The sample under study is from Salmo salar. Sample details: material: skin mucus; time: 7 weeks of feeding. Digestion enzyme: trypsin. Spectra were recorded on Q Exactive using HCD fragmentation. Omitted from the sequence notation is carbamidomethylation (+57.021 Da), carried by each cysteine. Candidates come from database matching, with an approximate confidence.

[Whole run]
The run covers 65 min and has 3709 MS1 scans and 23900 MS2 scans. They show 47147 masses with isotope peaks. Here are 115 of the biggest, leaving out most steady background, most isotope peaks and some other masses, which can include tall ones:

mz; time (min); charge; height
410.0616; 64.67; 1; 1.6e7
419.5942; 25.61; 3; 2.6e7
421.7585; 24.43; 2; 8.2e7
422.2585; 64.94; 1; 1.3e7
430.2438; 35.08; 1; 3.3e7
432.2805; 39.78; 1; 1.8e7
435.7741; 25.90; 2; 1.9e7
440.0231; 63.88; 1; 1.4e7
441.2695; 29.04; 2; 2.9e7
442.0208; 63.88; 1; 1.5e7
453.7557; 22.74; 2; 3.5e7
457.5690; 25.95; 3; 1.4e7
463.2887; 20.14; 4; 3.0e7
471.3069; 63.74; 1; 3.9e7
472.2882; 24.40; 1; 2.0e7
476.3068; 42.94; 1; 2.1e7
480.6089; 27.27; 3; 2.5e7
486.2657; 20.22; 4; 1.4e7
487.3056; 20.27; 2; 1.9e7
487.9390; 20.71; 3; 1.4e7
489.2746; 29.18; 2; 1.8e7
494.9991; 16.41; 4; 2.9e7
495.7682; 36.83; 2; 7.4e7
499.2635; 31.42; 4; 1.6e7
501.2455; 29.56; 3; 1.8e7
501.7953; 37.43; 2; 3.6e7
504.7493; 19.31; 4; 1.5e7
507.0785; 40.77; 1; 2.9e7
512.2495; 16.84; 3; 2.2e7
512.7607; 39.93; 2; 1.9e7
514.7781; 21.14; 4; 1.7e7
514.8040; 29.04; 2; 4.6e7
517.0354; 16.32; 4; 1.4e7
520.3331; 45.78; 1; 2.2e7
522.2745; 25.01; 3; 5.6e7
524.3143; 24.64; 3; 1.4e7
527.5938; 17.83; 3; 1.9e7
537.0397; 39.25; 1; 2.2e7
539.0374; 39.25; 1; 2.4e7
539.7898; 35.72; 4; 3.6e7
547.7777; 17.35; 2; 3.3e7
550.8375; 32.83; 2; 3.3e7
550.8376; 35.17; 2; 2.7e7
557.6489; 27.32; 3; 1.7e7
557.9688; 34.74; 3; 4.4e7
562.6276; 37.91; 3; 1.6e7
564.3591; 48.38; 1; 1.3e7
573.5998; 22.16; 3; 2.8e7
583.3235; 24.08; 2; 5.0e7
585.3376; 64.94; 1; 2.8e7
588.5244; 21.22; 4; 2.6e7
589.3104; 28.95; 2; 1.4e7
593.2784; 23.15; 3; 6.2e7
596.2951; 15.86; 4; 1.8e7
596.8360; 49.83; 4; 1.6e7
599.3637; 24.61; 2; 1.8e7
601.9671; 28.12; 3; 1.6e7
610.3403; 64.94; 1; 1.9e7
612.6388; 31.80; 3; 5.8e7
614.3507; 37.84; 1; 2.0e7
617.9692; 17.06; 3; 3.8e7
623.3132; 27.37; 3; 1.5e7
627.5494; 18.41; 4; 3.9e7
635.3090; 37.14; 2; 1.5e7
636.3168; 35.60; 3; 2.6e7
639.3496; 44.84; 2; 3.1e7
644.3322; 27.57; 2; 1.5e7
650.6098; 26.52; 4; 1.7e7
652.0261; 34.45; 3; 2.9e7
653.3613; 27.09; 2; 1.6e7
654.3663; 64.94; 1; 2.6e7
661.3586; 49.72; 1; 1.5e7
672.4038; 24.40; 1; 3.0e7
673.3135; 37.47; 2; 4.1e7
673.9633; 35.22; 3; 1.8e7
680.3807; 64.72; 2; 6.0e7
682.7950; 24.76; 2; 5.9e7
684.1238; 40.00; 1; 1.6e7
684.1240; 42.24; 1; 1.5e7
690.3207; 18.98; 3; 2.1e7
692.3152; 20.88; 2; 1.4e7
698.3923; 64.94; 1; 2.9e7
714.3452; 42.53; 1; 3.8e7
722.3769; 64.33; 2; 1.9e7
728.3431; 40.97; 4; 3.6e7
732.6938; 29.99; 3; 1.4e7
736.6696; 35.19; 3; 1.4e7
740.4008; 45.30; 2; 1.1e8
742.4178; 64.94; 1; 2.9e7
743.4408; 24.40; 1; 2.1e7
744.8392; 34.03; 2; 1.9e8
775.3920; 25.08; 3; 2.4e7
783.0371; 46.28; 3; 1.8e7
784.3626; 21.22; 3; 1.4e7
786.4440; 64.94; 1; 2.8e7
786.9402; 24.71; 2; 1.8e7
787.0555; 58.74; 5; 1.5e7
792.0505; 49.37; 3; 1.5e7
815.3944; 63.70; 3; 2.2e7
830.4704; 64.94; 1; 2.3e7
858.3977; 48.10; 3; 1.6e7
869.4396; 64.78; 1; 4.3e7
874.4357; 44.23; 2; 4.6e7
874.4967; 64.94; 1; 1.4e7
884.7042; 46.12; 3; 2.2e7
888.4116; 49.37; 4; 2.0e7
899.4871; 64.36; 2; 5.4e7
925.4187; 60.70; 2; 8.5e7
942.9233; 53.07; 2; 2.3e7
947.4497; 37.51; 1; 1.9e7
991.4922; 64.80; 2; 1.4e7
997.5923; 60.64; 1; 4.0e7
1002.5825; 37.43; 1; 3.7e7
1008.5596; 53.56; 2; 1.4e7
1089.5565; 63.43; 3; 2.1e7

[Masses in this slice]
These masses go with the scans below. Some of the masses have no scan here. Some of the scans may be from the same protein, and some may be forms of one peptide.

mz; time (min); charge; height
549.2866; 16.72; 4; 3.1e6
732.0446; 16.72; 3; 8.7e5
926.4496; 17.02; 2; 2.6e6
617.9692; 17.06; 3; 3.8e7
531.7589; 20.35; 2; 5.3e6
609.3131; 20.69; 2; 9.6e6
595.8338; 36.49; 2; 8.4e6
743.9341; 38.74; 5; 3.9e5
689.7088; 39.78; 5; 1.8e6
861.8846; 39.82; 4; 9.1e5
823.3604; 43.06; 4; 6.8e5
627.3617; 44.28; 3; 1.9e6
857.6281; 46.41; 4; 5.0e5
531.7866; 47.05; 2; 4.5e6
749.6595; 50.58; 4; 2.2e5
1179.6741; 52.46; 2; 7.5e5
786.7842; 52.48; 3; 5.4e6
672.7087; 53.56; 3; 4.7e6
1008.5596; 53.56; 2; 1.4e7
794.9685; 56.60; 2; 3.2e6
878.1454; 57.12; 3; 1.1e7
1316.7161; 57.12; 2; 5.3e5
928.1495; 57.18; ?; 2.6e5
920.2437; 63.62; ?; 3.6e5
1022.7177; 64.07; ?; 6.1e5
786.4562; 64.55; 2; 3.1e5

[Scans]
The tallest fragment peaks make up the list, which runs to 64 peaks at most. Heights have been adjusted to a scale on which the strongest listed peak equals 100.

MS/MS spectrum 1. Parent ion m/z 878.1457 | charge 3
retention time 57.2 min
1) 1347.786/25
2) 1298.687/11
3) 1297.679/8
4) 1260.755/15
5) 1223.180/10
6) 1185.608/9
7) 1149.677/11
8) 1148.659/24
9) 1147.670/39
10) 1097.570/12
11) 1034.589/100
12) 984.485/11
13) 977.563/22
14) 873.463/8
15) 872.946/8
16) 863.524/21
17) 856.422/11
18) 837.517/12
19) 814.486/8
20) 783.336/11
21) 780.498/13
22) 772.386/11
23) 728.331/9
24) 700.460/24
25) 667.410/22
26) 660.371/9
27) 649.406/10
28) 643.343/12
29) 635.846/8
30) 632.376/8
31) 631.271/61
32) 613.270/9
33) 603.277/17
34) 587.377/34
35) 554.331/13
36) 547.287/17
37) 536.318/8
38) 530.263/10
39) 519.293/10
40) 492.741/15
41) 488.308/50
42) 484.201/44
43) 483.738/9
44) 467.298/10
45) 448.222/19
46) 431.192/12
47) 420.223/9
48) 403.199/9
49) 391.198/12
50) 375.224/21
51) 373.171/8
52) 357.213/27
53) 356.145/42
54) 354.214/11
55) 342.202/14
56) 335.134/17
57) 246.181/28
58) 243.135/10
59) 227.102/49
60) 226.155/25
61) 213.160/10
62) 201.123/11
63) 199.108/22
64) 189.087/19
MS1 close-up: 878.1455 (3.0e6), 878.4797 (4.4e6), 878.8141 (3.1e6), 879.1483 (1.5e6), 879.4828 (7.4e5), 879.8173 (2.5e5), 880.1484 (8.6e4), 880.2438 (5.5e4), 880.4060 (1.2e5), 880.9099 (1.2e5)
Matched peaks:
246.181,y2+ +VK
375.224,y3+ +E
488.308,y4+ +I
587.377,y5+ +V
700.460,y6+ +L
863.524,y7+ +Y
977.563,y8+ +N
1034.589,y9+ +G
1147.670,y10+ +L
1260.755,y11+ +L
1347.786,y12+ +S
189.087,b2+ +ST
357.213,y3-H2O+
1185.608,b21-NH3++
335.134,int(GNY)
342.202,int(VIE)
354.214,int(PKQ)
356.145,int(PEE)
391.198,int(NYL)
448.222,int(LGNY)
467.298,int(PKQI)
484.201,int(PEEQ)
554.331,int(PKQIS)
631.271,int(PEEQF)
667.410,int(PKQISL)
Putative IDs:
  STPEEQFPKQISLLGNYLVIEVK, near certain

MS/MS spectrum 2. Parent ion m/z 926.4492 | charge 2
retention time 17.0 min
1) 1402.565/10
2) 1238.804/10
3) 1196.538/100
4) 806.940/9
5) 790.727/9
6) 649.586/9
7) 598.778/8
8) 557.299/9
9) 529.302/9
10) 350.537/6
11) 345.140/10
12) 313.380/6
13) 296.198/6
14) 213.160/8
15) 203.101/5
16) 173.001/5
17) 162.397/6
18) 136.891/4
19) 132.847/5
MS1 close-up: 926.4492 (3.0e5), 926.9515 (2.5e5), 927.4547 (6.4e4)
Matched peaks:
1196.538,y11+
598.778,y11++
213.160,b2+ +VL
557.299,b5+ +TEN
296.198,b3-H2O+
529.302,a5+
203.101,int(TT)
345.140,int(TEN)
Putative IDs:
  VLTENVPCGTKGTTCSK, toss-up

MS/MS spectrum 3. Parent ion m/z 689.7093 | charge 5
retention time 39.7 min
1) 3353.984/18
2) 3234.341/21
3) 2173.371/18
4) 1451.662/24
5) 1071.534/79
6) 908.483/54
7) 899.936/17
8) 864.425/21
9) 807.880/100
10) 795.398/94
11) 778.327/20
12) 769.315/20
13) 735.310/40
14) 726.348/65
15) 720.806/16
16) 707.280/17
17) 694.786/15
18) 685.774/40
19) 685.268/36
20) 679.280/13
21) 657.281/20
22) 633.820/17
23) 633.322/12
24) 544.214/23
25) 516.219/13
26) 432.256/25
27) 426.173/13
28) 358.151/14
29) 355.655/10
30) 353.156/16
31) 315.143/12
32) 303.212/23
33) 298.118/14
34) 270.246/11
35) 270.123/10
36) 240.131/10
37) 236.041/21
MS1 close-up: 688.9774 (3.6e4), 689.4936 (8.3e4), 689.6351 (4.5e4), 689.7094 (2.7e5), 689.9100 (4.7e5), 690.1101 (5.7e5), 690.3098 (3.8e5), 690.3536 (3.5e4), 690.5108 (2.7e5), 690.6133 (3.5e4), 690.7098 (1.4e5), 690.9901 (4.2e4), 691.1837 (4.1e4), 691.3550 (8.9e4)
Matched peaks:
303.212,y2+ +KR
432.256,y3+ +E
795.398,y6+ +TFD
908.483,y7+ +I
1071.534,y8+ +Y
633.322,y10++ +GH
726.348,y12++ +GE
807.880,y13++ +Y
864.425,y14++ +I
899.936,y15++ +A
315.143,b2+ +QW
298.118,b2-NH3+
426.173,b3-NH3+
685.268,b11-H2O++
685.774,b11-NH3++
735.310,b12-NH3++
358.151,int(GHY)
633.820,y10++ isotope
Putative IDs:
  QWQCTTHLCDGVCAIYGEGHYITFDEKR, very likely

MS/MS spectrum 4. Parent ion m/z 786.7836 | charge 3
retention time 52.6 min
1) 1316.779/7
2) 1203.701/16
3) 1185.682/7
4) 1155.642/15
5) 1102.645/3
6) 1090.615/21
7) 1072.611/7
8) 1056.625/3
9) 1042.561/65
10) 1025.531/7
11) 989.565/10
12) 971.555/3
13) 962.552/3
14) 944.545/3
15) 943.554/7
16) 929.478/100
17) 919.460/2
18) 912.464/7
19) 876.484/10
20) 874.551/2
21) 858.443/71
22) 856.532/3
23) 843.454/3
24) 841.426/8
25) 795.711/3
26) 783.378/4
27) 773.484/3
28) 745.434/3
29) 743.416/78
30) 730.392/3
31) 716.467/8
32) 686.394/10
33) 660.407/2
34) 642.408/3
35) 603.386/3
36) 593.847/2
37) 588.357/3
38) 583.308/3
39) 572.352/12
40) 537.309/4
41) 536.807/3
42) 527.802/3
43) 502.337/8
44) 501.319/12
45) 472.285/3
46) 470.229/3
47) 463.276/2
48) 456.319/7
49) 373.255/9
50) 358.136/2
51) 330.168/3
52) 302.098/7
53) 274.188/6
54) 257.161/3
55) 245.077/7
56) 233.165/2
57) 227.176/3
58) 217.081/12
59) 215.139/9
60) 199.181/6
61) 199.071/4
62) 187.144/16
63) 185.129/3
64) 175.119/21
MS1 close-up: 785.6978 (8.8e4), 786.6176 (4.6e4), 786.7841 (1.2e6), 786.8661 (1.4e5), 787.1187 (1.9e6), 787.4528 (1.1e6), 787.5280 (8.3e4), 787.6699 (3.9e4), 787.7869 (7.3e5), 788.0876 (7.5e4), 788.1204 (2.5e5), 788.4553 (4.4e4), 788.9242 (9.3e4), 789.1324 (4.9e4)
Matched peaks:
175.119,y1+ +R
274.188,y2+ +V
373.255,y3+ +V
501.319,y4+ +Q
572.352,y5+ +A
686.394,y6+ +N
743.416,y7+ +G
858.443,y8+ +D
929.478,y9+ +A
1042.561,y10+ +L
1155.642,y11+ +I
1072.611,y20++
215.139,b2+ +TI
456.319,b4+ +KL
603.386,b5+ +F
716.467,b6+ +L
773.484,b7+ +G
1090.615,b10+ +TSE
1203.701,b11+ +L
1316.779,b12+ +I
257.161,y2-NH3+
1025.531,y10-NH3+
856.532,b8-H2O+
943.554,b9-H2O+
944.545,b9-NH3+
472.285,b9-H2O++
536.807,b10-H2O++
1185.682,b11-H2O+
593.847,b11-NH3++
187.144,a2+
185.129,int(LA)
199.071,int(SE-H2O)
199.181,int(LI-CO)
217.081,int(SE)
227.176,int(LI)
330.168,int(SEL)
358.136,int(ADGN)
502.337,int(IKLF)
537.309,b10-H2O++ isotope
Putative IDs:
  TIKLFLGTSELILADGNAQVVR, near certain

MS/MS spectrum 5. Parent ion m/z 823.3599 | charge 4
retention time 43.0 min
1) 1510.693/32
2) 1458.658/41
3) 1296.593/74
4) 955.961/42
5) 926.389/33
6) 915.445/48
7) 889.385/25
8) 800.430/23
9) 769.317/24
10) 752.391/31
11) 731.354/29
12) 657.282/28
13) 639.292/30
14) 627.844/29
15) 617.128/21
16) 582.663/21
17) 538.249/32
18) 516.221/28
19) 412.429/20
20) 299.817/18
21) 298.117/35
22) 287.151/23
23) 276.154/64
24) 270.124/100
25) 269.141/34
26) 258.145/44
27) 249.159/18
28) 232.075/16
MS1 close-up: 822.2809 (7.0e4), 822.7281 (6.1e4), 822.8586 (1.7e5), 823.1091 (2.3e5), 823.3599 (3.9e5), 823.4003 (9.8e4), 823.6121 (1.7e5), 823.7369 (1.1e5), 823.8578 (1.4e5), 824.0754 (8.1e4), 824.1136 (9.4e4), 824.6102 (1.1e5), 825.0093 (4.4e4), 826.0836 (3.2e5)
Matched peaks:
276.154,y2+ +EK
538.249,y4+ +FD
639.292,y5+ +T
752.391,y6+ +I
915.445,y7+ +Y
1458.658,y12+
258.145,y2-H2O+
298.117,b2-NH3+
287.151,a2+
Putative IDs:
  QWQCTTHLCDGVCAIYGEGHYITFDEK picked at isotope +2, toss-up

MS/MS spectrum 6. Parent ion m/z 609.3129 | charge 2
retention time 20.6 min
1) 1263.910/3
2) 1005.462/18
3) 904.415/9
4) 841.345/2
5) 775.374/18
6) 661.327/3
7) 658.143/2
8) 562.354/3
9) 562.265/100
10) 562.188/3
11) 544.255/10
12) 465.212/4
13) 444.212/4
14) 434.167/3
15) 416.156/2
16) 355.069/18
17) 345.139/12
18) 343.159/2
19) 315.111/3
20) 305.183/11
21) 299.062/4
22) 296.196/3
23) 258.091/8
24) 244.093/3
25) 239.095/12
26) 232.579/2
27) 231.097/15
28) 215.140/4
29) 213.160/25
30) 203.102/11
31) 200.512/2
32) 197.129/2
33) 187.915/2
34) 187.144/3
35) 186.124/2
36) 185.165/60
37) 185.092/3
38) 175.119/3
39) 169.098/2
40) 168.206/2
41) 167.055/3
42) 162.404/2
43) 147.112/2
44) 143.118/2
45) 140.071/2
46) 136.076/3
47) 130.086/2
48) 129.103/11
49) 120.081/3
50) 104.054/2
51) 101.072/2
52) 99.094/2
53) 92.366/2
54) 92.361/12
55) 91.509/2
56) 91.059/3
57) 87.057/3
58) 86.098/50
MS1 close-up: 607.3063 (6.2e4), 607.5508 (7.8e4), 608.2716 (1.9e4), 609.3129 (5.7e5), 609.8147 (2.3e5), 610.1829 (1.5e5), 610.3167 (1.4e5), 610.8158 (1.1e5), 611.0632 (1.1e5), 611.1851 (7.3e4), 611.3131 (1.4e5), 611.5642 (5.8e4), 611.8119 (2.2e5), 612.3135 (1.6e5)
Matched peaks:
147.112,y1+ +K
305.183,y3+ +GT
465.212,y4+ +C
562.265,y5+ +P
661.327,y6+ +V
775.374,y7+ +N
904.415,y8+ +E
1005.462,y9+ +T
213.160,b2+ +VL
129.103,y1-H2O+
130.086,y1-NH3+
544.255,y5-H2O+
296.196,b3-H2O+
185.165,a2+
187.144,int(LT-CO)
197.129,int(VP)
203.102,int(TE-CO)
215.140,int(LT)
231.097,int(TE)
244.093,int(EN)
258.091,int(PC)
315.111,int(PCG)
343.159,int(ENV)
345.139,int(TEN)
416.156,int(PCGT)
86.098,imm. L/I
Putative IDs:
  VLTENVPCGTK, near certain

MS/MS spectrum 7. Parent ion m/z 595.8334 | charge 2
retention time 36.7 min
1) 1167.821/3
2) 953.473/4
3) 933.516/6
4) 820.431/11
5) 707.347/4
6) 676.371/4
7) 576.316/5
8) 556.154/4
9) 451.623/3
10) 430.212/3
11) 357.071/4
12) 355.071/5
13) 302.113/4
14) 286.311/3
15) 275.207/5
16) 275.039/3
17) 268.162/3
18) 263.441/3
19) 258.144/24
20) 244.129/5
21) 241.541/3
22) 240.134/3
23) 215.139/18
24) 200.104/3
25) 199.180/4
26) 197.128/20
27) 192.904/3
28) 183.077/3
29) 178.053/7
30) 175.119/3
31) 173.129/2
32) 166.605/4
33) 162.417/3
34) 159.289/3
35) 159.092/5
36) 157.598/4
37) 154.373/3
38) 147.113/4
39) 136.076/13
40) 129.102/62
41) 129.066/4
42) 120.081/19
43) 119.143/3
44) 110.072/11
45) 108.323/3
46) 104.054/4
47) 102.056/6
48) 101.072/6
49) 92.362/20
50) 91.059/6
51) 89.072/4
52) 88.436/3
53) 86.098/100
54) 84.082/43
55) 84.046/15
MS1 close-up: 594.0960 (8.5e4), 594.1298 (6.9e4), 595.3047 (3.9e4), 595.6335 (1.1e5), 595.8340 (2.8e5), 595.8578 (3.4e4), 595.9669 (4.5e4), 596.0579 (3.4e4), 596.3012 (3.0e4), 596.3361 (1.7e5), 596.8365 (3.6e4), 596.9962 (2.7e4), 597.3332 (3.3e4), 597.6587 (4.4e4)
Matched peaks:
147.113,y1+ +K
275.207,y2+ +K
576.316,y4+ +WD
707.347,y5+ +M
820.431,y6+ +L
933.516,y7+ +I
258.144,b3+ +SGL
129.102,y1-H2O+
240.134,b3-H2O+
84.082,imm. K-NH3
86.098,imm. L/I
104.054,imm. M
159.092,imm. W
Putative IDs:
  SGLILMWDKK, near certain

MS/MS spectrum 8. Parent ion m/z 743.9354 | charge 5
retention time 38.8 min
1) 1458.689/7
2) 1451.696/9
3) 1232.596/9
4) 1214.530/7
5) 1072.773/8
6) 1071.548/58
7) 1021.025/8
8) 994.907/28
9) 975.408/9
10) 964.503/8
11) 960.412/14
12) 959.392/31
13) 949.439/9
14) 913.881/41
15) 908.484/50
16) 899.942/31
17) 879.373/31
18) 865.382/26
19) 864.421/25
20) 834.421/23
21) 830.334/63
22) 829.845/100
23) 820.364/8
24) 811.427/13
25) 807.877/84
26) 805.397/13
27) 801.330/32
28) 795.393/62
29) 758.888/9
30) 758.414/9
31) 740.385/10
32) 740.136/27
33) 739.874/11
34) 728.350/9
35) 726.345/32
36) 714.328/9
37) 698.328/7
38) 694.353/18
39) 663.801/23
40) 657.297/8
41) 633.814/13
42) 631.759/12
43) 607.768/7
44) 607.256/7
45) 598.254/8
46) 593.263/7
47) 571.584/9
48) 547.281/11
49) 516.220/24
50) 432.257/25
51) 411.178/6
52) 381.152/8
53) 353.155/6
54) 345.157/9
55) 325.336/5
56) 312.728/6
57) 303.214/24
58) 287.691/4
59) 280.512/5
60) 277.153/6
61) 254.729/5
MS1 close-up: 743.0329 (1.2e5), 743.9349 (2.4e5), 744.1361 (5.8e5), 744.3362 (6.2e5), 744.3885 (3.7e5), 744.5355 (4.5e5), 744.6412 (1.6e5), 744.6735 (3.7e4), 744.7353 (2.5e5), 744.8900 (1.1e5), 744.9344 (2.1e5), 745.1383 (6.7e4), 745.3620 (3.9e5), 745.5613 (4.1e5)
Compared with scan 3, the neutral mass is about 271.13 Da heavier. Recurring here: that scan's y3+, y6+, y7+, y8+, y12++, y13++, y14++ and y15++.
Matched peaks:
303.214,y2+ +KR
432.257,y3+ +E
547.281,y4+ +D
694.353,y5+ +F
795.393,y6+ +T
908.484,y7+ +I
1071.548,y8+ +Y
1451.696,y12+
726.345,y12++
807.877,y13++ +Y
864.421,y14++ +I
899.942,y15++ +A
714.328,b5+
975.408,b7+ +CT
607.256,b9++ +TH
663.801,b10++ +L
801.330,b12++ +CD
829.845,b13++ +G
879.373,b14++ +V
959.392,b15++ +C
994.907,b16++ +A
598.254,b9-H2O++
277.153,int(IY)
345.157,int(CAI)
381.152,int(GEGH)
411.178,int(HLC)
Putative IDs:
  DRQWQCTTHLCDGVCAIYGEGHYITFDEKR, near certain

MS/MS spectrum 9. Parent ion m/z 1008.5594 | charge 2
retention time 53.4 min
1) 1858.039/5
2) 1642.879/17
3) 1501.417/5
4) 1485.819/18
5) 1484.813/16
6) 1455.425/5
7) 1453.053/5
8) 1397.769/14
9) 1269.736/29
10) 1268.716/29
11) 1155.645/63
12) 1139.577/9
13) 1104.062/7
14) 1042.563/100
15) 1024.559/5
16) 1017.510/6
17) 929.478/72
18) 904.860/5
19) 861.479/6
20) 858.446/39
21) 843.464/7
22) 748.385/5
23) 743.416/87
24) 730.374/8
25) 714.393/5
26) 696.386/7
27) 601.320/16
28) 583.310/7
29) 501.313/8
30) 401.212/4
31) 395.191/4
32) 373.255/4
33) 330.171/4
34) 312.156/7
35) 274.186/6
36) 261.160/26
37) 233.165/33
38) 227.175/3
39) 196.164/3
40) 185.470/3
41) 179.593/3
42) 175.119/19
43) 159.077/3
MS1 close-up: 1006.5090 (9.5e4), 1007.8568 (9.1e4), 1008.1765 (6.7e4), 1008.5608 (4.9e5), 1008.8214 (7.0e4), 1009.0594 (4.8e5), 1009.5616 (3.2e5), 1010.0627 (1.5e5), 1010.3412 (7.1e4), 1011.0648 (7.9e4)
Relative to scan 4, this peptide measures about 342.22 Da lighter. Recurring here: that scan's y2+, y3+, y4+, y7+, y8+, y9+, y10+ and y11+. Shifted by that mass: scan 4's b5+ to 261.160 (b2+ here), b10+ to 748.385 (b7+ here), b11+ to 861.479 (b8+ here).
Matched peaks:
175.119,y1+ +R
274.186,y2+ +V
373.255,y3+ +V
501.313,y4+ +Q
743.416,y7+ +GNA
858.446,y8+ +D
929.478,y9+ +A
1042.563,y10+ +L
1155.645,y11+ +I
1268.716,y12+ +L
1397.769,y13+ +E
1484.813,y14+ +S
1642.879,y16+ +GT
261.160,b2+ +LF
748.385,b7+
861.479,b8+ +L
1024.559,y10-H2O+
730.374,b7-H2O+
843.464,b8-H2O+
233.165,a2+
159.077,int(GT)
227.175,int(LI)
1485.819,y14+ isotope
Putative IDs:
  LFLGTSELILADGNAQVVR, near certain

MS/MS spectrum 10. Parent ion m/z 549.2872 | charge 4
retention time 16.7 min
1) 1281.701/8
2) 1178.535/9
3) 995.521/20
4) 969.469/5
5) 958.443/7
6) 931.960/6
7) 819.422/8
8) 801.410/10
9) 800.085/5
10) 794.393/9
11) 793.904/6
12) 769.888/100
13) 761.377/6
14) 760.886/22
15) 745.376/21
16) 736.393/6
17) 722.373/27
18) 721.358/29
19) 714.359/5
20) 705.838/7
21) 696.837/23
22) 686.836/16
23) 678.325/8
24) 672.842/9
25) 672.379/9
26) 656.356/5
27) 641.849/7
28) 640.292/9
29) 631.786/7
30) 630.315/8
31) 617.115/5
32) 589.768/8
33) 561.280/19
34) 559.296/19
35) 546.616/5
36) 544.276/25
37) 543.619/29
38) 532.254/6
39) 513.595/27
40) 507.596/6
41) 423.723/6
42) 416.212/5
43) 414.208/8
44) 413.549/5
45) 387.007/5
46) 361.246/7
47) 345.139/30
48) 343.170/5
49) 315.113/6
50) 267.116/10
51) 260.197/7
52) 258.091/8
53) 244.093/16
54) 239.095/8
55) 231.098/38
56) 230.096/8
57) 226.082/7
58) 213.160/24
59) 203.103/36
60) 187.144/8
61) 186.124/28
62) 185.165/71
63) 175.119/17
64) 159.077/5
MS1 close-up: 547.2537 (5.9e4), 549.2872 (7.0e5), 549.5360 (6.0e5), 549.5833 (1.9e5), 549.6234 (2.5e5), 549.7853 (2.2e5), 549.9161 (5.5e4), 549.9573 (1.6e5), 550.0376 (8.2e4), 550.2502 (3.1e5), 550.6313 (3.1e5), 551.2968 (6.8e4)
Matched peaks:
260.197,y2+ +IK
361.246,y3+ +T
736.393,y6+ +CSK
995.521,y9+ +GTT
1281.701,y12+ +GTK
721.358,y13++ +C
769.888,y14++ +P
513.595,y14+++
819.422,y15++ +V
546.616,y15+++
213.160,b2+ +VL
656.356,b6+
760.886,y14-H2O++
761.377,y14-NH3++
931.960,y17-H2O++
185.165,a2+
315.113,int(PCG)
345.139,int(TEN)
Putative IDs:
  VLTENVPCGTKGTTCSKTIK, very likely

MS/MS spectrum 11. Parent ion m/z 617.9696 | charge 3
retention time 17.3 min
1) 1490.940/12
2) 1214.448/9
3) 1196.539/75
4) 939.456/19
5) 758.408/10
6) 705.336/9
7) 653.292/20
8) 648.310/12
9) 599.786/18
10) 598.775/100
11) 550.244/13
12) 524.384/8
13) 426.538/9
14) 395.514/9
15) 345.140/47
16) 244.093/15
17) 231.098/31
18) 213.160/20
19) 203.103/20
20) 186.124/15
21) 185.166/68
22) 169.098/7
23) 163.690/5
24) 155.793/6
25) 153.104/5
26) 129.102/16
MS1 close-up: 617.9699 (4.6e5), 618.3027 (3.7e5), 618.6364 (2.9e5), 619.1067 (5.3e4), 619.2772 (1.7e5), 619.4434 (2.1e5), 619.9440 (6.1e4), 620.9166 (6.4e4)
Against scan 10, the neutral mass is about 342.23 Da lighter. Shared peaks include that scan's b2+. Shifted by that mass, divided by the ion's charge: scan 10's y9+ to 653.292 (y6+ here), y12+ to 939.456 (y9+ here), y13++ to 550.244 (y10++ here), y14++ to 598.775 (y11++ here), y15++ to 648.310 (y12++ here).
Matched peaks:
653.292,y6+
939.456,y9+ +GTK
550.244,y10++ +C
1196.539,y11+ +P
598.775,y11++
648.310,y12++ +V
705.336,y13++ +N
213.160,b2+ +VL
129.102,y1-H2O+
185.166,a2+
186.124,int(KG)
203.103,int(TT)
231.098,int(TE)
244.093,int(EN)
345.140,int(TEN)
Putative IDs:
  VLTENVPCGTKGTTCSK, very likely

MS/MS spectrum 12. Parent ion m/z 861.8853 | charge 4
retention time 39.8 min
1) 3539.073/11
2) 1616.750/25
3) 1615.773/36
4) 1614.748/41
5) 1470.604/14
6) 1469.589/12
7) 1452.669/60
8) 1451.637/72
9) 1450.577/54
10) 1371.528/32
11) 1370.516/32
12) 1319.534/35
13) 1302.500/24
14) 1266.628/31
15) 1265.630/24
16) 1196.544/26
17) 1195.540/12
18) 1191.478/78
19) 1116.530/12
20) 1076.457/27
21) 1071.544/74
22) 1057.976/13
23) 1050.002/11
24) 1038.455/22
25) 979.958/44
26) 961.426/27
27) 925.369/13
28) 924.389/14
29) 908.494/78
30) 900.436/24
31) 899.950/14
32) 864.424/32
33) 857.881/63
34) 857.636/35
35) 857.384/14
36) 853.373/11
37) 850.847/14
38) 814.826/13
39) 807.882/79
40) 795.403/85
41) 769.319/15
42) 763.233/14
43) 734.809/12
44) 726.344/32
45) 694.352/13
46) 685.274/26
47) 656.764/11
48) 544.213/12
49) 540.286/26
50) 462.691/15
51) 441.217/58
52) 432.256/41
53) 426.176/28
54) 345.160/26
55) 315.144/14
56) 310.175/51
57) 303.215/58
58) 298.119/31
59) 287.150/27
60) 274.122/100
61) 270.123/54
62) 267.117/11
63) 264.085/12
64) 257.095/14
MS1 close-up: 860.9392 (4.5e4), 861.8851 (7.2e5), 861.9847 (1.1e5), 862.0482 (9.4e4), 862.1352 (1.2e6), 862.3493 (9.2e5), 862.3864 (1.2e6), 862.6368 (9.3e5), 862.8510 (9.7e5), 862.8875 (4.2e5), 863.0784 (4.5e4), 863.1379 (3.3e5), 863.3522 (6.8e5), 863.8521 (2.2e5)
The same neutral mass as scan 3, in a different charge state and at about the same time. Recurring here: that scan's y3+, y6+, y7+, y8+, y12++, y13++, y14++ and y15++.
Matched peaks:
303.215,y2+ +KR
432.256,y3+ +E
694.352,y5+ +FD
795.403,y6+ +T
908.494,y7+ +I
1071.544,y8+ +Y
1265.630,y10+ +GH
726.344,y12++ +GE
1614.748,y13+ +Y
807.882,y13++
864.424,y14++ +I
899.950,y15++ +A
979.958,y16++ +C
1195.540,y20++
315.144,b2+ +QW
298.119,b2-NH3+
426.176,b3-NH3+
924.389,b7-H2O+
925.369,b7-NH3+
462.691,b7-H2O++
1038.455,b8-NH3+
656.764,b10-H2O++
1370.516,b11-NH3+
685.274,b11-H2O++
1469.589,b12-NH3+
734.809,b12-H2O++
814.826,b13-H2O++
850.847,b14-NH3++
287.150,a2+
857.384,parent-H2O++++
857.636,parent-NH3++++
274.122,int(LC)
345.160,int(CAI)
857.881,parent-NH3++++ isotope
1266.628,y10+ isotope
1371.528,b11-NH3+ isotope
1470.604,b12-NH3+ isotope
Putative IDs:
  QWQCTTHLCDGVCAIYGEGHYITFDEKR, near certain

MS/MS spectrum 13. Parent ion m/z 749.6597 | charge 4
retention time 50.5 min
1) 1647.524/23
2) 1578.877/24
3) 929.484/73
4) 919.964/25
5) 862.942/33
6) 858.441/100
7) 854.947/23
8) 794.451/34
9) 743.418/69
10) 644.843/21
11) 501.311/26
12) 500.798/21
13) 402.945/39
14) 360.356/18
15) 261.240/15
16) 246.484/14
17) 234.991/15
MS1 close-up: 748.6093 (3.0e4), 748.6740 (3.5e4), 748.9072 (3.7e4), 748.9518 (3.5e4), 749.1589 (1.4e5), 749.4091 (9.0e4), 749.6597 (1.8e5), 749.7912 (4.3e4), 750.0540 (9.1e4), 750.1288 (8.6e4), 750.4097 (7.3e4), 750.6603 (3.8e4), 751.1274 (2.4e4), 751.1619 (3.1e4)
Matched peaks:
501.311,y4+
743.418,y7+ +GNA
858.441,y8+ +D
929.484,y9+ +A
862.942,b16++
Putative IDs:
  GTTCSKTIKLFLGTSELILADGNAQVVR picked at isotope +3, toss-up

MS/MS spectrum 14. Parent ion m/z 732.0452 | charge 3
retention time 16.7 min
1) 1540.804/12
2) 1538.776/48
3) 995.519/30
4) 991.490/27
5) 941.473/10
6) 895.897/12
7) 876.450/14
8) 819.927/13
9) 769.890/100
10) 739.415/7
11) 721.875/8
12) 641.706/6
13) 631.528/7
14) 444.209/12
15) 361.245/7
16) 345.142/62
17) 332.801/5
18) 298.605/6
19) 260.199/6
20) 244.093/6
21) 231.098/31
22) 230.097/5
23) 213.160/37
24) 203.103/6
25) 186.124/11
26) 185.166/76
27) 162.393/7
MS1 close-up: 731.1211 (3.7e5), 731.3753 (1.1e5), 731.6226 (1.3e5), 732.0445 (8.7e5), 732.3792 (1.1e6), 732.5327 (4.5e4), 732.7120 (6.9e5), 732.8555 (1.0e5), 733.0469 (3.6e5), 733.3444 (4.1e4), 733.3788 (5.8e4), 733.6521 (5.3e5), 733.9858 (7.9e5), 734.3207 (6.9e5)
The same neutral mass as scan 10, at another charge and at about the same time. Shared peaks include scan 10's b2+, y2+, y3+, y9+ and y14++.
Matched peaks:
260.199,y2+ +IK
361.245,y3+ +T
995.519,y9+
1538.776,y14+
769.890,y14++
876.450,y16++ +NV
991.490,y18++ +TE
213.160,b2+ +VL
185.166,a2+
186.124,int(KG)
203.103,int(TT)
231.098,int(TE)
244.093,int(EN)
345.142,int(TEN)
444.209,int(TENV)
Putative IDs:
  VLTENVPCGTKGTTCSKTIK, very likely

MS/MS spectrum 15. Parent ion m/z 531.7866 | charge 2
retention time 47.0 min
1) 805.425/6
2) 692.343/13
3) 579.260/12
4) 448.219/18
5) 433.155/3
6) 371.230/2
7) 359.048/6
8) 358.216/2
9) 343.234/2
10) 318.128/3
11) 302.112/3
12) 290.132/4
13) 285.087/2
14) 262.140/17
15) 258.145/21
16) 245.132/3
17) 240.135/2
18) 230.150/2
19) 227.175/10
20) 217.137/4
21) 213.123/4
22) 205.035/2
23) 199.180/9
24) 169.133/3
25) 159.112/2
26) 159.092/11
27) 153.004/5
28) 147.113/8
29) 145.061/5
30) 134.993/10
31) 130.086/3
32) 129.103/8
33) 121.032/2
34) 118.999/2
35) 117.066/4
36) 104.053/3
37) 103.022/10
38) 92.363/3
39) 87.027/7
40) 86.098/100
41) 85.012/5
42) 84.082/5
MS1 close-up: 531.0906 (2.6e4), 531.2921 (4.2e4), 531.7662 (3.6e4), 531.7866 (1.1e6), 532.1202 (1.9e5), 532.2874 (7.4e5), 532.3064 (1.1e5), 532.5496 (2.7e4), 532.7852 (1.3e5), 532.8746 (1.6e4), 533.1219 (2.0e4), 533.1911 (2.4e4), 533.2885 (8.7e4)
Compared with scan 7, the neutral mass is about 128.09 Da lighter. The peaks in common include that scan's b3+ and y1+. Shifted by that mass: that scan's y4+ to 448.219 (y3+ here), y5+ to 579.260 (y4+ here), y6+ to 692.343 (y5+ here), y7+ to 805.425 (y6+ here).
Matched peaks:
147.113,y1+ +K
262.140,y2+ +D
448.219,y3+ +W
579.260,y4+ +M
290.132,y4++
692.343,y5+ +L
805.425,y6+ +I
145.061,b2+ +SG
258.145,b3+ +L
371.230,b4+ +I
129.103,y1-H2O+
130.086,y1-NH3+
240.135,b3-H2O+
117.066,a2+
230.150,a3+
343.234,a4+
199.180,int(LI-CO)
217.137,int(LM-CO)
227.175,int(LI)
245.132,int(LM)
302.112,int(WD)
318.128,int(MW)
358.216,int(ILM)
433.155,int(MWD)
84.082,imm. K-NH3
86.098,imm. L/I
104.053,imm. M
159.092,imm. W
Putative IDs:
  SGLILMWDK, near certain

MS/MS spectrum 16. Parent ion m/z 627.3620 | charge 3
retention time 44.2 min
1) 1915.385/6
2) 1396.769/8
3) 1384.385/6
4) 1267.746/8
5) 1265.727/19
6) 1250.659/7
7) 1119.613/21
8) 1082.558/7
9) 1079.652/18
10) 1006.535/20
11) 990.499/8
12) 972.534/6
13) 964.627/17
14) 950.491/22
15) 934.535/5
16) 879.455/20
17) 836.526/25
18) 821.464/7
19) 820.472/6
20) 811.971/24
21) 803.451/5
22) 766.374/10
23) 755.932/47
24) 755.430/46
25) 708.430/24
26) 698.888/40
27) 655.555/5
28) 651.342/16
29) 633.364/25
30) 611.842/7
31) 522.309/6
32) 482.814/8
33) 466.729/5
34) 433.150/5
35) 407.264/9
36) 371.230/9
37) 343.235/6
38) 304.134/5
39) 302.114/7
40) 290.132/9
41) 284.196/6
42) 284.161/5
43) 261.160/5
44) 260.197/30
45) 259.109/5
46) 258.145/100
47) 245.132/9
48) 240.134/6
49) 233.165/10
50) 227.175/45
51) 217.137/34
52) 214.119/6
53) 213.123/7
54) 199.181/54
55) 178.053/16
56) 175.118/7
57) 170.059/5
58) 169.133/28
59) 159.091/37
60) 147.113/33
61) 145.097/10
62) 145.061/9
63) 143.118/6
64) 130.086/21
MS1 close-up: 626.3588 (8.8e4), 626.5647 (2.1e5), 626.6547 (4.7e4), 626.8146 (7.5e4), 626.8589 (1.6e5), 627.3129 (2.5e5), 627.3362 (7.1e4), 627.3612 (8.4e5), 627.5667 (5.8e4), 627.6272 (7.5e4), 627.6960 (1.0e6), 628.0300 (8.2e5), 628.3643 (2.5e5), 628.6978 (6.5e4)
Against scan 7, this peptide measures about 689.41 Da heavier. Recurring here: scan 7's b3+ and y1+. Moved by the same mass: scan 7's y2+ to 964.627 (y8+ here), y4+ to 1265.727 (y10+ here), y5+ to 1396.769 (y11+ here).
Matched peaks:
147.113,y1+ +K
260.197,y2+ +I
407.264,y3+ +F
708.430,y6+ +TSL
836.526,y7+ +K
964.627,y8+ +K
482.814,y8++
1079.652,y9+ +D
1265.727,y10+ +W
633.364,y10++
1396.769,y11+ +M
698.888,y11++
755.430,y12++ +L
811.971,y13++ +I
145.061,b2+ +SG
258.145,b3+ +L
371.230,b4+ +I
130.086,y1-NH3+
803.451,y13-NH3++
240.134,b3-H2O+
343.235,a4+
199.181,int(LI-CO)
217.137,int(LM-CO)
227.175,int(LI)
233.165,int(LF-CO)
245.132,int(LM)
261.160,int(LF)
284.196,int(GLI)
302.114,int(WD)
159.091,imm. W
755.932,y12++ isotope
Putative IDs:
  SGLILMWDKKTSLFIK, near certain

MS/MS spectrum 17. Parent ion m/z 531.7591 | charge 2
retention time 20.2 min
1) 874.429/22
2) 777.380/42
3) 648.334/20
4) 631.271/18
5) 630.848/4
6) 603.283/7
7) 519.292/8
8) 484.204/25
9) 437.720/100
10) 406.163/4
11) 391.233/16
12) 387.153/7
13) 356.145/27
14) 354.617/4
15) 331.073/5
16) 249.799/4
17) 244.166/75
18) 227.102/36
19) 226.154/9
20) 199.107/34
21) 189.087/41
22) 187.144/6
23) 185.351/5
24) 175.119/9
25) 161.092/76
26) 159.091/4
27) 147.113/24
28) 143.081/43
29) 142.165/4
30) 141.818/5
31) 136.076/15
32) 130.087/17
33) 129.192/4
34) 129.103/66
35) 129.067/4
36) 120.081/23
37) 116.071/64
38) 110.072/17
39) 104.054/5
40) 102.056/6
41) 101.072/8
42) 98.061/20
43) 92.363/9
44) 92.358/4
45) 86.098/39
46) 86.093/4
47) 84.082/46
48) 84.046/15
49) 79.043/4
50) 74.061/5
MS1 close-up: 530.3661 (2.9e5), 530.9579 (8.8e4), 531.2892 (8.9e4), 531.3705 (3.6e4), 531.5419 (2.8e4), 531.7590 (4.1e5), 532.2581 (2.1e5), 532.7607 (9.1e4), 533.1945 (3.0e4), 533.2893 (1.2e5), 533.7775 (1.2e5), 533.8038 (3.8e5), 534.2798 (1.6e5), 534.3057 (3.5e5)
Matched peaks:
147.113,y1+ +K
244.166,y2+ +P
391.233,y3+ +F
519.292,y4+ +Q
648.334,y5+ +E
777.380,y6+ +E
874.429,y7+ +P
437.720,y7++
189.087,b2+ +ST
129.103,y1-H2O+
130.087,y1-NH3+
226.154,y2-H2O+
161.092,a2+
199.107,int(TP)
227.102,int(PE)
356.145,int(PEE)
387.153,int(EEQ)
484.204,int(PEEQ)
631.271,int(PEEQF)
74.061,imm. T
84.046,imm. E-H2O
84.082,imm. K-NH3
101.072,imm. Q
102.056,imm. E
120.081,imm. F
Putative IDs:
  STPEEQFPK, near certain

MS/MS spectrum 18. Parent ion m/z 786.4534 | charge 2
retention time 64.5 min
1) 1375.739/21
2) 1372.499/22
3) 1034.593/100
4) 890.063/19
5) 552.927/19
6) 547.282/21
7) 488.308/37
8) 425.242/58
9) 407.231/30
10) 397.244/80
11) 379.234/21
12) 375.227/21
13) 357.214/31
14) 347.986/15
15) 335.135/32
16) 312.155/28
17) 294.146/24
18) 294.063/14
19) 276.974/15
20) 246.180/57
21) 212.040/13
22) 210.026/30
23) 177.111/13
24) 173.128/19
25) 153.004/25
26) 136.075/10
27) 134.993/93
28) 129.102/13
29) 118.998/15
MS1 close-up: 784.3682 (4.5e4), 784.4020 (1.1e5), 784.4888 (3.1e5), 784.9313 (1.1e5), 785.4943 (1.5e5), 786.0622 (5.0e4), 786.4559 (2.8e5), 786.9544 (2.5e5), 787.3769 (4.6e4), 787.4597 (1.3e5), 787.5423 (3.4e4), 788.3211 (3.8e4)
Compared with scan 1, this peptide measures about 1060.52 Da lighter. Shared peaks include that scan's y2+, y3+, y4+ and y9+.
Matched peaks:
246.180,y2+ +VK
375.227,y3+ +E
488.308,y4+ +I
1034.593,y9+
312.155,b3+ +[-17.0265]-QIS
425.242,b4+ +L
129.102,y1-H2O+
357.214,y3-H2O+
294.146,b3-H2O+
407.231,b4-H2O+
397.244,a4+
335.135,int(GNY)
136.075,imm. Y
Putative IDs:
  [-17.0265]-QISLLGNYLVIEVK, very likely

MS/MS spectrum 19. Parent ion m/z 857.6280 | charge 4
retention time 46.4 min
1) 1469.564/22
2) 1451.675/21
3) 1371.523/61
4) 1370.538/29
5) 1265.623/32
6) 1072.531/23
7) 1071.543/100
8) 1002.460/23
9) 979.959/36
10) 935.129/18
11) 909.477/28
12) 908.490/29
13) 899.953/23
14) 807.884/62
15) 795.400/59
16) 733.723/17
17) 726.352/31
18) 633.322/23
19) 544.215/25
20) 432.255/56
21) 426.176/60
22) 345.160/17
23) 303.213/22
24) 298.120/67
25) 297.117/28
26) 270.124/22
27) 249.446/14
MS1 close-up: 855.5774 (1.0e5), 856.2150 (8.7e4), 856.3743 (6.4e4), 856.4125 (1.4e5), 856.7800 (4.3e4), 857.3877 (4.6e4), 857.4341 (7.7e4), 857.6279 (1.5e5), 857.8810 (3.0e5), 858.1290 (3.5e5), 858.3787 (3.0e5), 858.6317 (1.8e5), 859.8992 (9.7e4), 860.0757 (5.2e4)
Relative to scan 3, this peptide measures about 17.03 Da lighter. The peaks in common include that scan's y3+, y6+, y7+, y8+, y10++, y12++, y13++ and y15++. Moved by the same mass: scan 3's b2+ to 298.120.
Matched peaks:
303.213,y2+ +KR
432.255,y3+ +E
795.400,y6+ +TFD
908.490,y7+ +I
1071.543,y8+ +Y
1265.623,y10+ +GH
633.322,y10++
1451.675,y12+ +GE
726.352,y12++
807.884,y13++ +Y
899.953,y15++ +AI
979.959,y16++ +C
298.120,b2+ +[-17.0265]-QW
426.176,b3+ +Q
1370.538,b11+
270.124,a2+
345.160,int(CAI)
Putative IDs:
  [-17.0265]-QWQCTTHLCDGVCAIYGEGHYITFDEKR, very likely

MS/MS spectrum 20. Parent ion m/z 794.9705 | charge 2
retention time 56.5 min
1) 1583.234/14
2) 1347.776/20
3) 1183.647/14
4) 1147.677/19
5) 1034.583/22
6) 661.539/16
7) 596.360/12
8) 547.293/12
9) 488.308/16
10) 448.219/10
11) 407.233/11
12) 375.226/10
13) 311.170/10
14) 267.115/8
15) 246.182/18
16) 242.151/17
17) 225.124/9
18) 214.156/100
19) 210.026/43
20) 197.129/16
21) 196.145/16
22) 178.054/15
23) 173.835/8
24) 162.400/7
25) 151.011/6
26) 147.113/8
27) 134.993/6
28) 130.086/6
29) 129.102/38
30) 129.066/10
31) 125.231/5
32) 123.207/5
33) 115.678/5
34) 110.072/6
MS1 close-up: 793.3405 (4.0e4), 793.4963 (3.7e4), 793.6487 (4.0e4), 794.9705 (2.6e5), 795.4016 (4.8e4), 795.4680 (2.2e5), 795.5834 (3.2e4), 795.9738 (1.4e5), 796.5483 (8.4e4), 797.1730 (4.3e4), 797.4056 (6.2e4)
Against scan 18, this peptide measures about 17.03 Da heavier. Recurring here: that scan's y2+, y3+, y4+ and y9+.
Matched peaks:
147.113,y1+ +K
246.182,y2+ +V
375.226,y3+ +E
488.308,y4+ +I
1034.583,y9+
1147.677,y10+ +L
1347.776,y12+ +SL
242.151,b2+ +QI
129.102,y1-H2O+
130.086,y1-NH3+
225.124,b2-NH3+
311.170,b3-H2O+
214.156,a2+
448.219,int(LGNY)
Putative IDs:
  QISLLGNYLVIEVK, near certain

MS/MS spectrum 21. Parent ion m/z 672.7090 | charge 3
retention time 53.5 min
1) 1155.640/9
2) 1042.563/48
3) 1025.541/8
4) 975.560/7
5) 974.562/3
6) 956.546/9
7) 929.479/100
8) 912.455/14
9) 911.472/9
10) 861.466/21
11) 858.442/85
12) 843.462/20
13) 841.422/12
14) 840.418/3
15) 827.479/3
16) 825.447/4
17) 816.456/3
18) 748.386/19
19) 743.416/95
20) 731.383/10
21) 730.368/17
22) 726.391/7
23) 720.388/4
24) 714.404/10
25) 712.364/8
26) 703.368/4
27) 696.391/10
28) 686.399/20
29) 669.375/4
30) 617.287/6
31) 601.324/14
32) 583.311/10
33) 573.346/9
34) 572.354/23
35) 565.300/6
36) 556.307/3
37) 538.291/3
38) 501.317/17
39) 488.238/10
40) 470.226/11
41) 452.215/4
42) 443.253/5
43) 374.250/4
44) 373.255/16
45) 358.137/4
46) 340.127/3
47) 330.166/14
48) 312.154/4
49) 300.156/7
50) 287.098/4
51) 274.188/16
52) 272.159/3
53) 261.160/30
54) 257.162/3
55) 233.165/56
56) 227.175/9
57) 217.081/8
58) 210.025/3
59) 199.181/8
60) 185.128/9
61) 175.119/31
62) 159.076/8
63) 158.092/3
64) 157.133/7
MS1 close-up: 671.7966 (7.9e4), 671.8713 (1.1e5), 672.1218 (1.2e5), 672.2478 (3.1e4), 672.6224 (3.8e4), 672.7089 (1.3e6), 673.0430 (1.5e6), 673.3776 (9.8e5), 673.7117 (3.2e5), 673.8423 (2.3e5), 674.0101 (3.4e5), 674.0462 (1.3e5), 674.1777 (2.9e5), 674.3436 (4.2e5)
The same neutral mass as scan 9, in a different charge state and at about the same time. Recurring here: that scan's y2+, y3+, y4+, y7+, y8+, y9+, y10+ and y11+.
Matched peaks:
175.119,y1+ +R
274.188,y2+ +V
373.255,y3+ +V
501.317,y4+ +Q
572.354,y5+ +A
686.399,y6+ +N
743.416,y7+ +G
858.442,y8+ +D
929.479,y9+ +A
1042.563,y10+ +L
1155.640,y11+ +I
261.160,b2+ +LF
374.250,b3+ +L
748.386,b7+
861.466,b8+ +L
974.562,b9+ +I
158.092,y1-NH3+
257.162,y2-NH3+
669.375,y6-NH3+
726.391,y7-NH3+
840.418,y8-H2O+
841.422,y8-NH3+
911.472,y9-H2O+
912.455,y9-NH3+
1025.541,y10-NH3+
601.324,b6-H2O+
730.368,b7-H2O+
843.462,b8-H2O+
956.546,b9-H2O+
233.165,a2+
720.388,a7+
157.133,int(LA-CO)
159.076,int(GT)
185.128,int(LA)
199.181,int(LI-CO)
217.081,int(SE)
227.175,int(LI)
272.159,int(LGT)
287.098,int(DGN)
300.156,int(LAD)
312.154,int(SEL-H2O)
330.166,int(SEL)
358.137,int(ADGN)
443.253,int(SELI)
Putative IDs:
  LFLGTSELILADGNAQVVR, near certain

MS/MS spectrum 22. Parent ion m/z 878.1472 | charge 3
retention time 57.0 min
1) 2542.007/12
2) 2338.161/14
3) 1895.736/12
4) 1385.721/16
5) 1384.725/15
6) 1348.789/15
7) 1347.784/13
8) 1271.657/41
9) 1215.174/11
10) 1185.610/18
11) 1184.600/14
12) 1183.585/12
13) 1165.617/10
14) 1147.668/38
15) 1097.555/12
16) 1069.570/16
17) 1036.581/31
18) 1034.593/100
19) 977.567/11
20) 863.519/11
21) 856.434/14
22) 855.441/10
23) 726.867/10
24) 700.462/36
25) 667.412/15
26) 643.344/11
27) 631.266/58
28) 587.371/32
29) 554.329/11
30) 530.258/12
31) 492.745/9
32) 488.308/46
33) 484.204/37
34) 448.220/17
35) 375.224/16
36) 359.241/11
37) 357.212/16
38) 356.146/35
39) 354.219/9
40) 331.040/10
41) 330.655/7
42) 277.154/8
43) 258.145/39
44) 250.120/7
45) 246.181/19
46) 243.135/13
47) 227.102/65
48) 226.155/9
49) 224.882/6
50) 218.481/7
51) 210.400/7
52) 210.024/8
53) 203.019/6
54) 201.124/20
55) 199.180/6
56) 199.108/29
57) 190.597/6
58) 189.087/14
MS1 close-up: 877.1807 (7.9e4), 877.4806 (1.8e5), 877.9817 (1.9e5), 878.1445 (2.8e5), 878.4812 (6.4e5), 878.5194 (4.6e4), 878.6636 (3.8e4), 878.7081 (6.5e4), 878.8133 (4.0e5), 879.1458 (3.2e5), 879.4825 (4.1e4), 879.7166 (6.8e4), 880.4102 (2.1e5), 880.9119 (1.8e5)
The same precursor as scan 1 and at about the same time. Recurring here: scan 1's y4+, y5+, y6+, y7+, y8+, y9+, y10+ and y12+.
Matched peaks:
246.181,y2+ +VK
375.224,y3+ +E
488.308,y4+ +I
587.371,y5+ +V
700.462,y6+ +L
863.519,y7+ +Y
977.567,y8+ +N
1034.593,y9+ +G
1147.668,y10+ +L
1347.784,y12+ +SL
189.087,b2+ +ST
357.212,y3-H2O+
1036.581,y18-NH3++
1165.617,y20-NH3++
1185.610,b21-NH3++
258.145,a3+
199.108,int(TP)
201.124,int(IS)
226.155,int(PK)
227.102,int(PE)
243.135,int(IE)
277.154,int(YL)
356.146,int(PEE)
448.220,int(LGNY)
484.204,int(PEEQ)
554.329,int(PKQIS)
667.412,int(PKQISL)
1348.789,y12+ isotope
Putative IDs:
  STPEEQFPKQISLLGNYLVIEVK, near certain

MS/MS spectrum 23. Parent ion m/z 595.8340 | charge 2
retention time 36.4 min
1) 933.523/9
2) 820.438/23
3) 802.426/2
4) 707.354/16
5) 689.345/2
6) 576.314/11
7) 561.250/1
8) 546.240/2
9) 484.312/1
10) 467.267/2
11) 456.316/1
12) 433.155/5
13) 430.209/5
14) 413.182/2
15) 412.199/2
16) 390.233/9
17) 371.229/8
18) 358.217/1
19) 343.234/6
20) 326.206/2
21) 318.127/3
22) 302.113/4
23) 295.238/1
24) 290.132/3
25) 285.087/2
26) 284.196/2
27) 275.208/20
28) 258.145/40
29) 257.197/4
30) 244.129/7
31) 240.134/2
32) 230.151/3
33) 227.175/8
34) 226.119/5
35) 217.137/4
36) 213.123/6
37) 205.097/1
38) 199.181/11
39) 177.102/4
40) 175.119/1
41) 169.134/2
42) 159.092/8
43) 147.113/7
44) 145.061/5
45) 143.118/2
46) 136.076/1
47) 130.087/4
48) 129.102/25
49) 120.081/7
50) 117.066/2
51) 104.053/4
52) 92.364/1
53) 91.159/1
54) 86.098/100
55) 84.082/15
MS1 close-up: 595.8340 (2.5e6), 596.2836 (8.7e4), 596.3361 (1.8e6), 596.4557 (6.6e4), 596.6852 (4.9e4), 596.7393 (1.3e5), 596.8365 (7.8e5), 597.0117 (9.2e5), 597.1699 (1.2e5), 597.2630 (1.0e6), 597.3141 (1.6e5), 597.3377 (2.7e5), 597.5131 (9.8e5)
The same precursor as scan 7 and at about the same time. Shared peaks include scan 7's b3+, y1+, y2+, y4+, y5+, y6+ and y7+.
Matched peaks:
147.113,y1+ +K
275.208,y2+ +K
390.233,y3+ +D
576.314,y4+ +W
707.354,y5+ +M
820.438,y6+ +L
933.523,y7+ +I
467.267,y7++
145.061,b2+ +SG
258.145,b3+ +L
371.229,b4+ +I
484.312,b5+ +L
129.102,y1-H2O+
130.087,y1-NH3+
257.197,y2-H2O+
689.345,y5-H2O+
802.426,y6-H2O+
240.134,b3-H2O+
117.066,a2+
230.151,a3+
343.234,a4+
456.316,a5+
199.181,int(LI-CO)
227.175,int(LI)
244.129,int(DK)
284.196,int(GLI)
290.132,int(MW-CO)
302.113,int(WD)
318.127,int(MW)
358.217,int(ILM)
430.209,int(WDK)
433.155,int(MWD)
546.240,int(LMWD)
561.250,int(MWDK)
84.082,imm. K-NH3
86.098,imm. L/I
104.053,imm. M
159.092,imm. W
Putative IDs:
  SGLILMWDKK, near certain

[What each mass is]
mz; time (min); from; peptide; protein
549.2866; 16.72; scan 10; VLTENVPCGTKGTTCSKTIK; Mucin-5AC (A0ABM3CII3)
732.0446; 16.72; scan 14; VLTENVPCGTKGTTCSKTIK; Mucin-5AC (A0ABM3CII3)
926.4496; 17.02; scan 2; VLTENVPCGTKGTTCSK (uncertain); Mucin-5AC (A0ABM3CII3), if the peptide is right
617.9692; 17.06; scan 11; VLTENVPCGTKGTTCSK; Mucin-5AC (A0ABM3CII3)
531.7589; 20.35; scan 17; STPEEQFPK; Mucin-5AC (A0ABM3CII3)
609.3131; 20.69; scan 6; VLTENVPCGTK; Mucin-5AC (A0ABM3CII3)
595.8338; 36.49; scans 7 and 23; SGLILMWDKK; Mucin-5AC (A0ABM3CII3)
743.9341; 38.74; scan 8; DRQWQCTTHLCDGVCAIYGEGHYITFDEKR; Mucin-5AC (A0ABM3CII3)
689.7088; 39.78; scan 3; QWQCTTHLCDGVCAIYGEGHYITFDEKR; Mucin-5AC (A0ABM3CII3)
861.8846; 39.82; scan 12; QWQCTTHLCDGVCAIYGEGHYITFDEKR; Mucin-5AC (A0ABM3CII3)
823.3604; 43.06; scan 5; QWQCTTHLCDGVCAIYGEGHYITFDEK picked at isotope +2 (uncertain); Mucin-5AC (A0ABM3CII3), if the peptide is right
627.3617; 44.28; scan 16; SGLILMWDKKTSLFIK; Mucin-5AC (A0ABM3CII3)
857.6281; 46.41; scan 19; [-17.0265]-QWQCTTHLCDGVCAIYGEGHYITFDEKR; Mucin-5AC (A0ABM3CII3)
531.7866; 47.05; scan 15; SGLILMWDK; Mucin-5AC (A0ABM3CII3)
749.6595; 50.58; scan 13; GTTCSKTIKLFLGTSELILADGNAQVVR picked at isotope +3 (uncertain); Mucin-5AC (A0ABM3CII3), if the peptide is right
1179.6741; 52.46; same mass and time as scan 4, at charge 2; TIKLFLGTSELILADGNAQVVR; Mucin-5AC (A0ABM3CII3)
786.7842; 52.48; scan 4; TIKLFLGTSELILADGNAQVVR; Mucin-5AC (A0ABM3CII3)
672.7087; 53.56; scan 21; LFLGTSELILADGNAQVVR; Mucin-5AC (A0ABM3CII3)
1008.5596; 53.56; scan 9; LFLGTSELILADGNAQVVR; Mucin-5AC (A0ABM3CII3)
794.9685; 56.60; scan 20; QISLLGNYLVIEVK; Mucin-5AC (A0ABM3CII3)
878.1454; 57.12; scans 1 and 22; STPEEQFPKQISLLGNYLVIEVK; Mucin-5AC (A0ABM3CII3)
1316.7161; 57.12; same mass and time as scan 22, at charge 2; STPEEQFPKQISLLGNYLVIEVK; Mucin-5AC (A0ABM3CII3)
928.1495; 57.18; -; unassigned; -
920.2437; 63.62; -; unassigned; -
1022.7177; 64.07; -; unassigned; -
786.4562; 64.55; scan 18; [-17.0265]-QISLLGNYLVIEVK; Mucin-5AC (A0ABM3CII3)

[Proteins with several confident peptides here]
- Scans 1, 3, 4, 6, 7, 8, 9, 10, 11, 12, 14, 15, 16, 17, 18, 19, 20, 21, 22 and 23: 13 peptides of Mucin-5AC (LOC106562293, A0ABM3CII3). These scans cover residues 874-903 and 930-1007 of its 1259 residues. Scans 2, 5 and 13 may belong here too.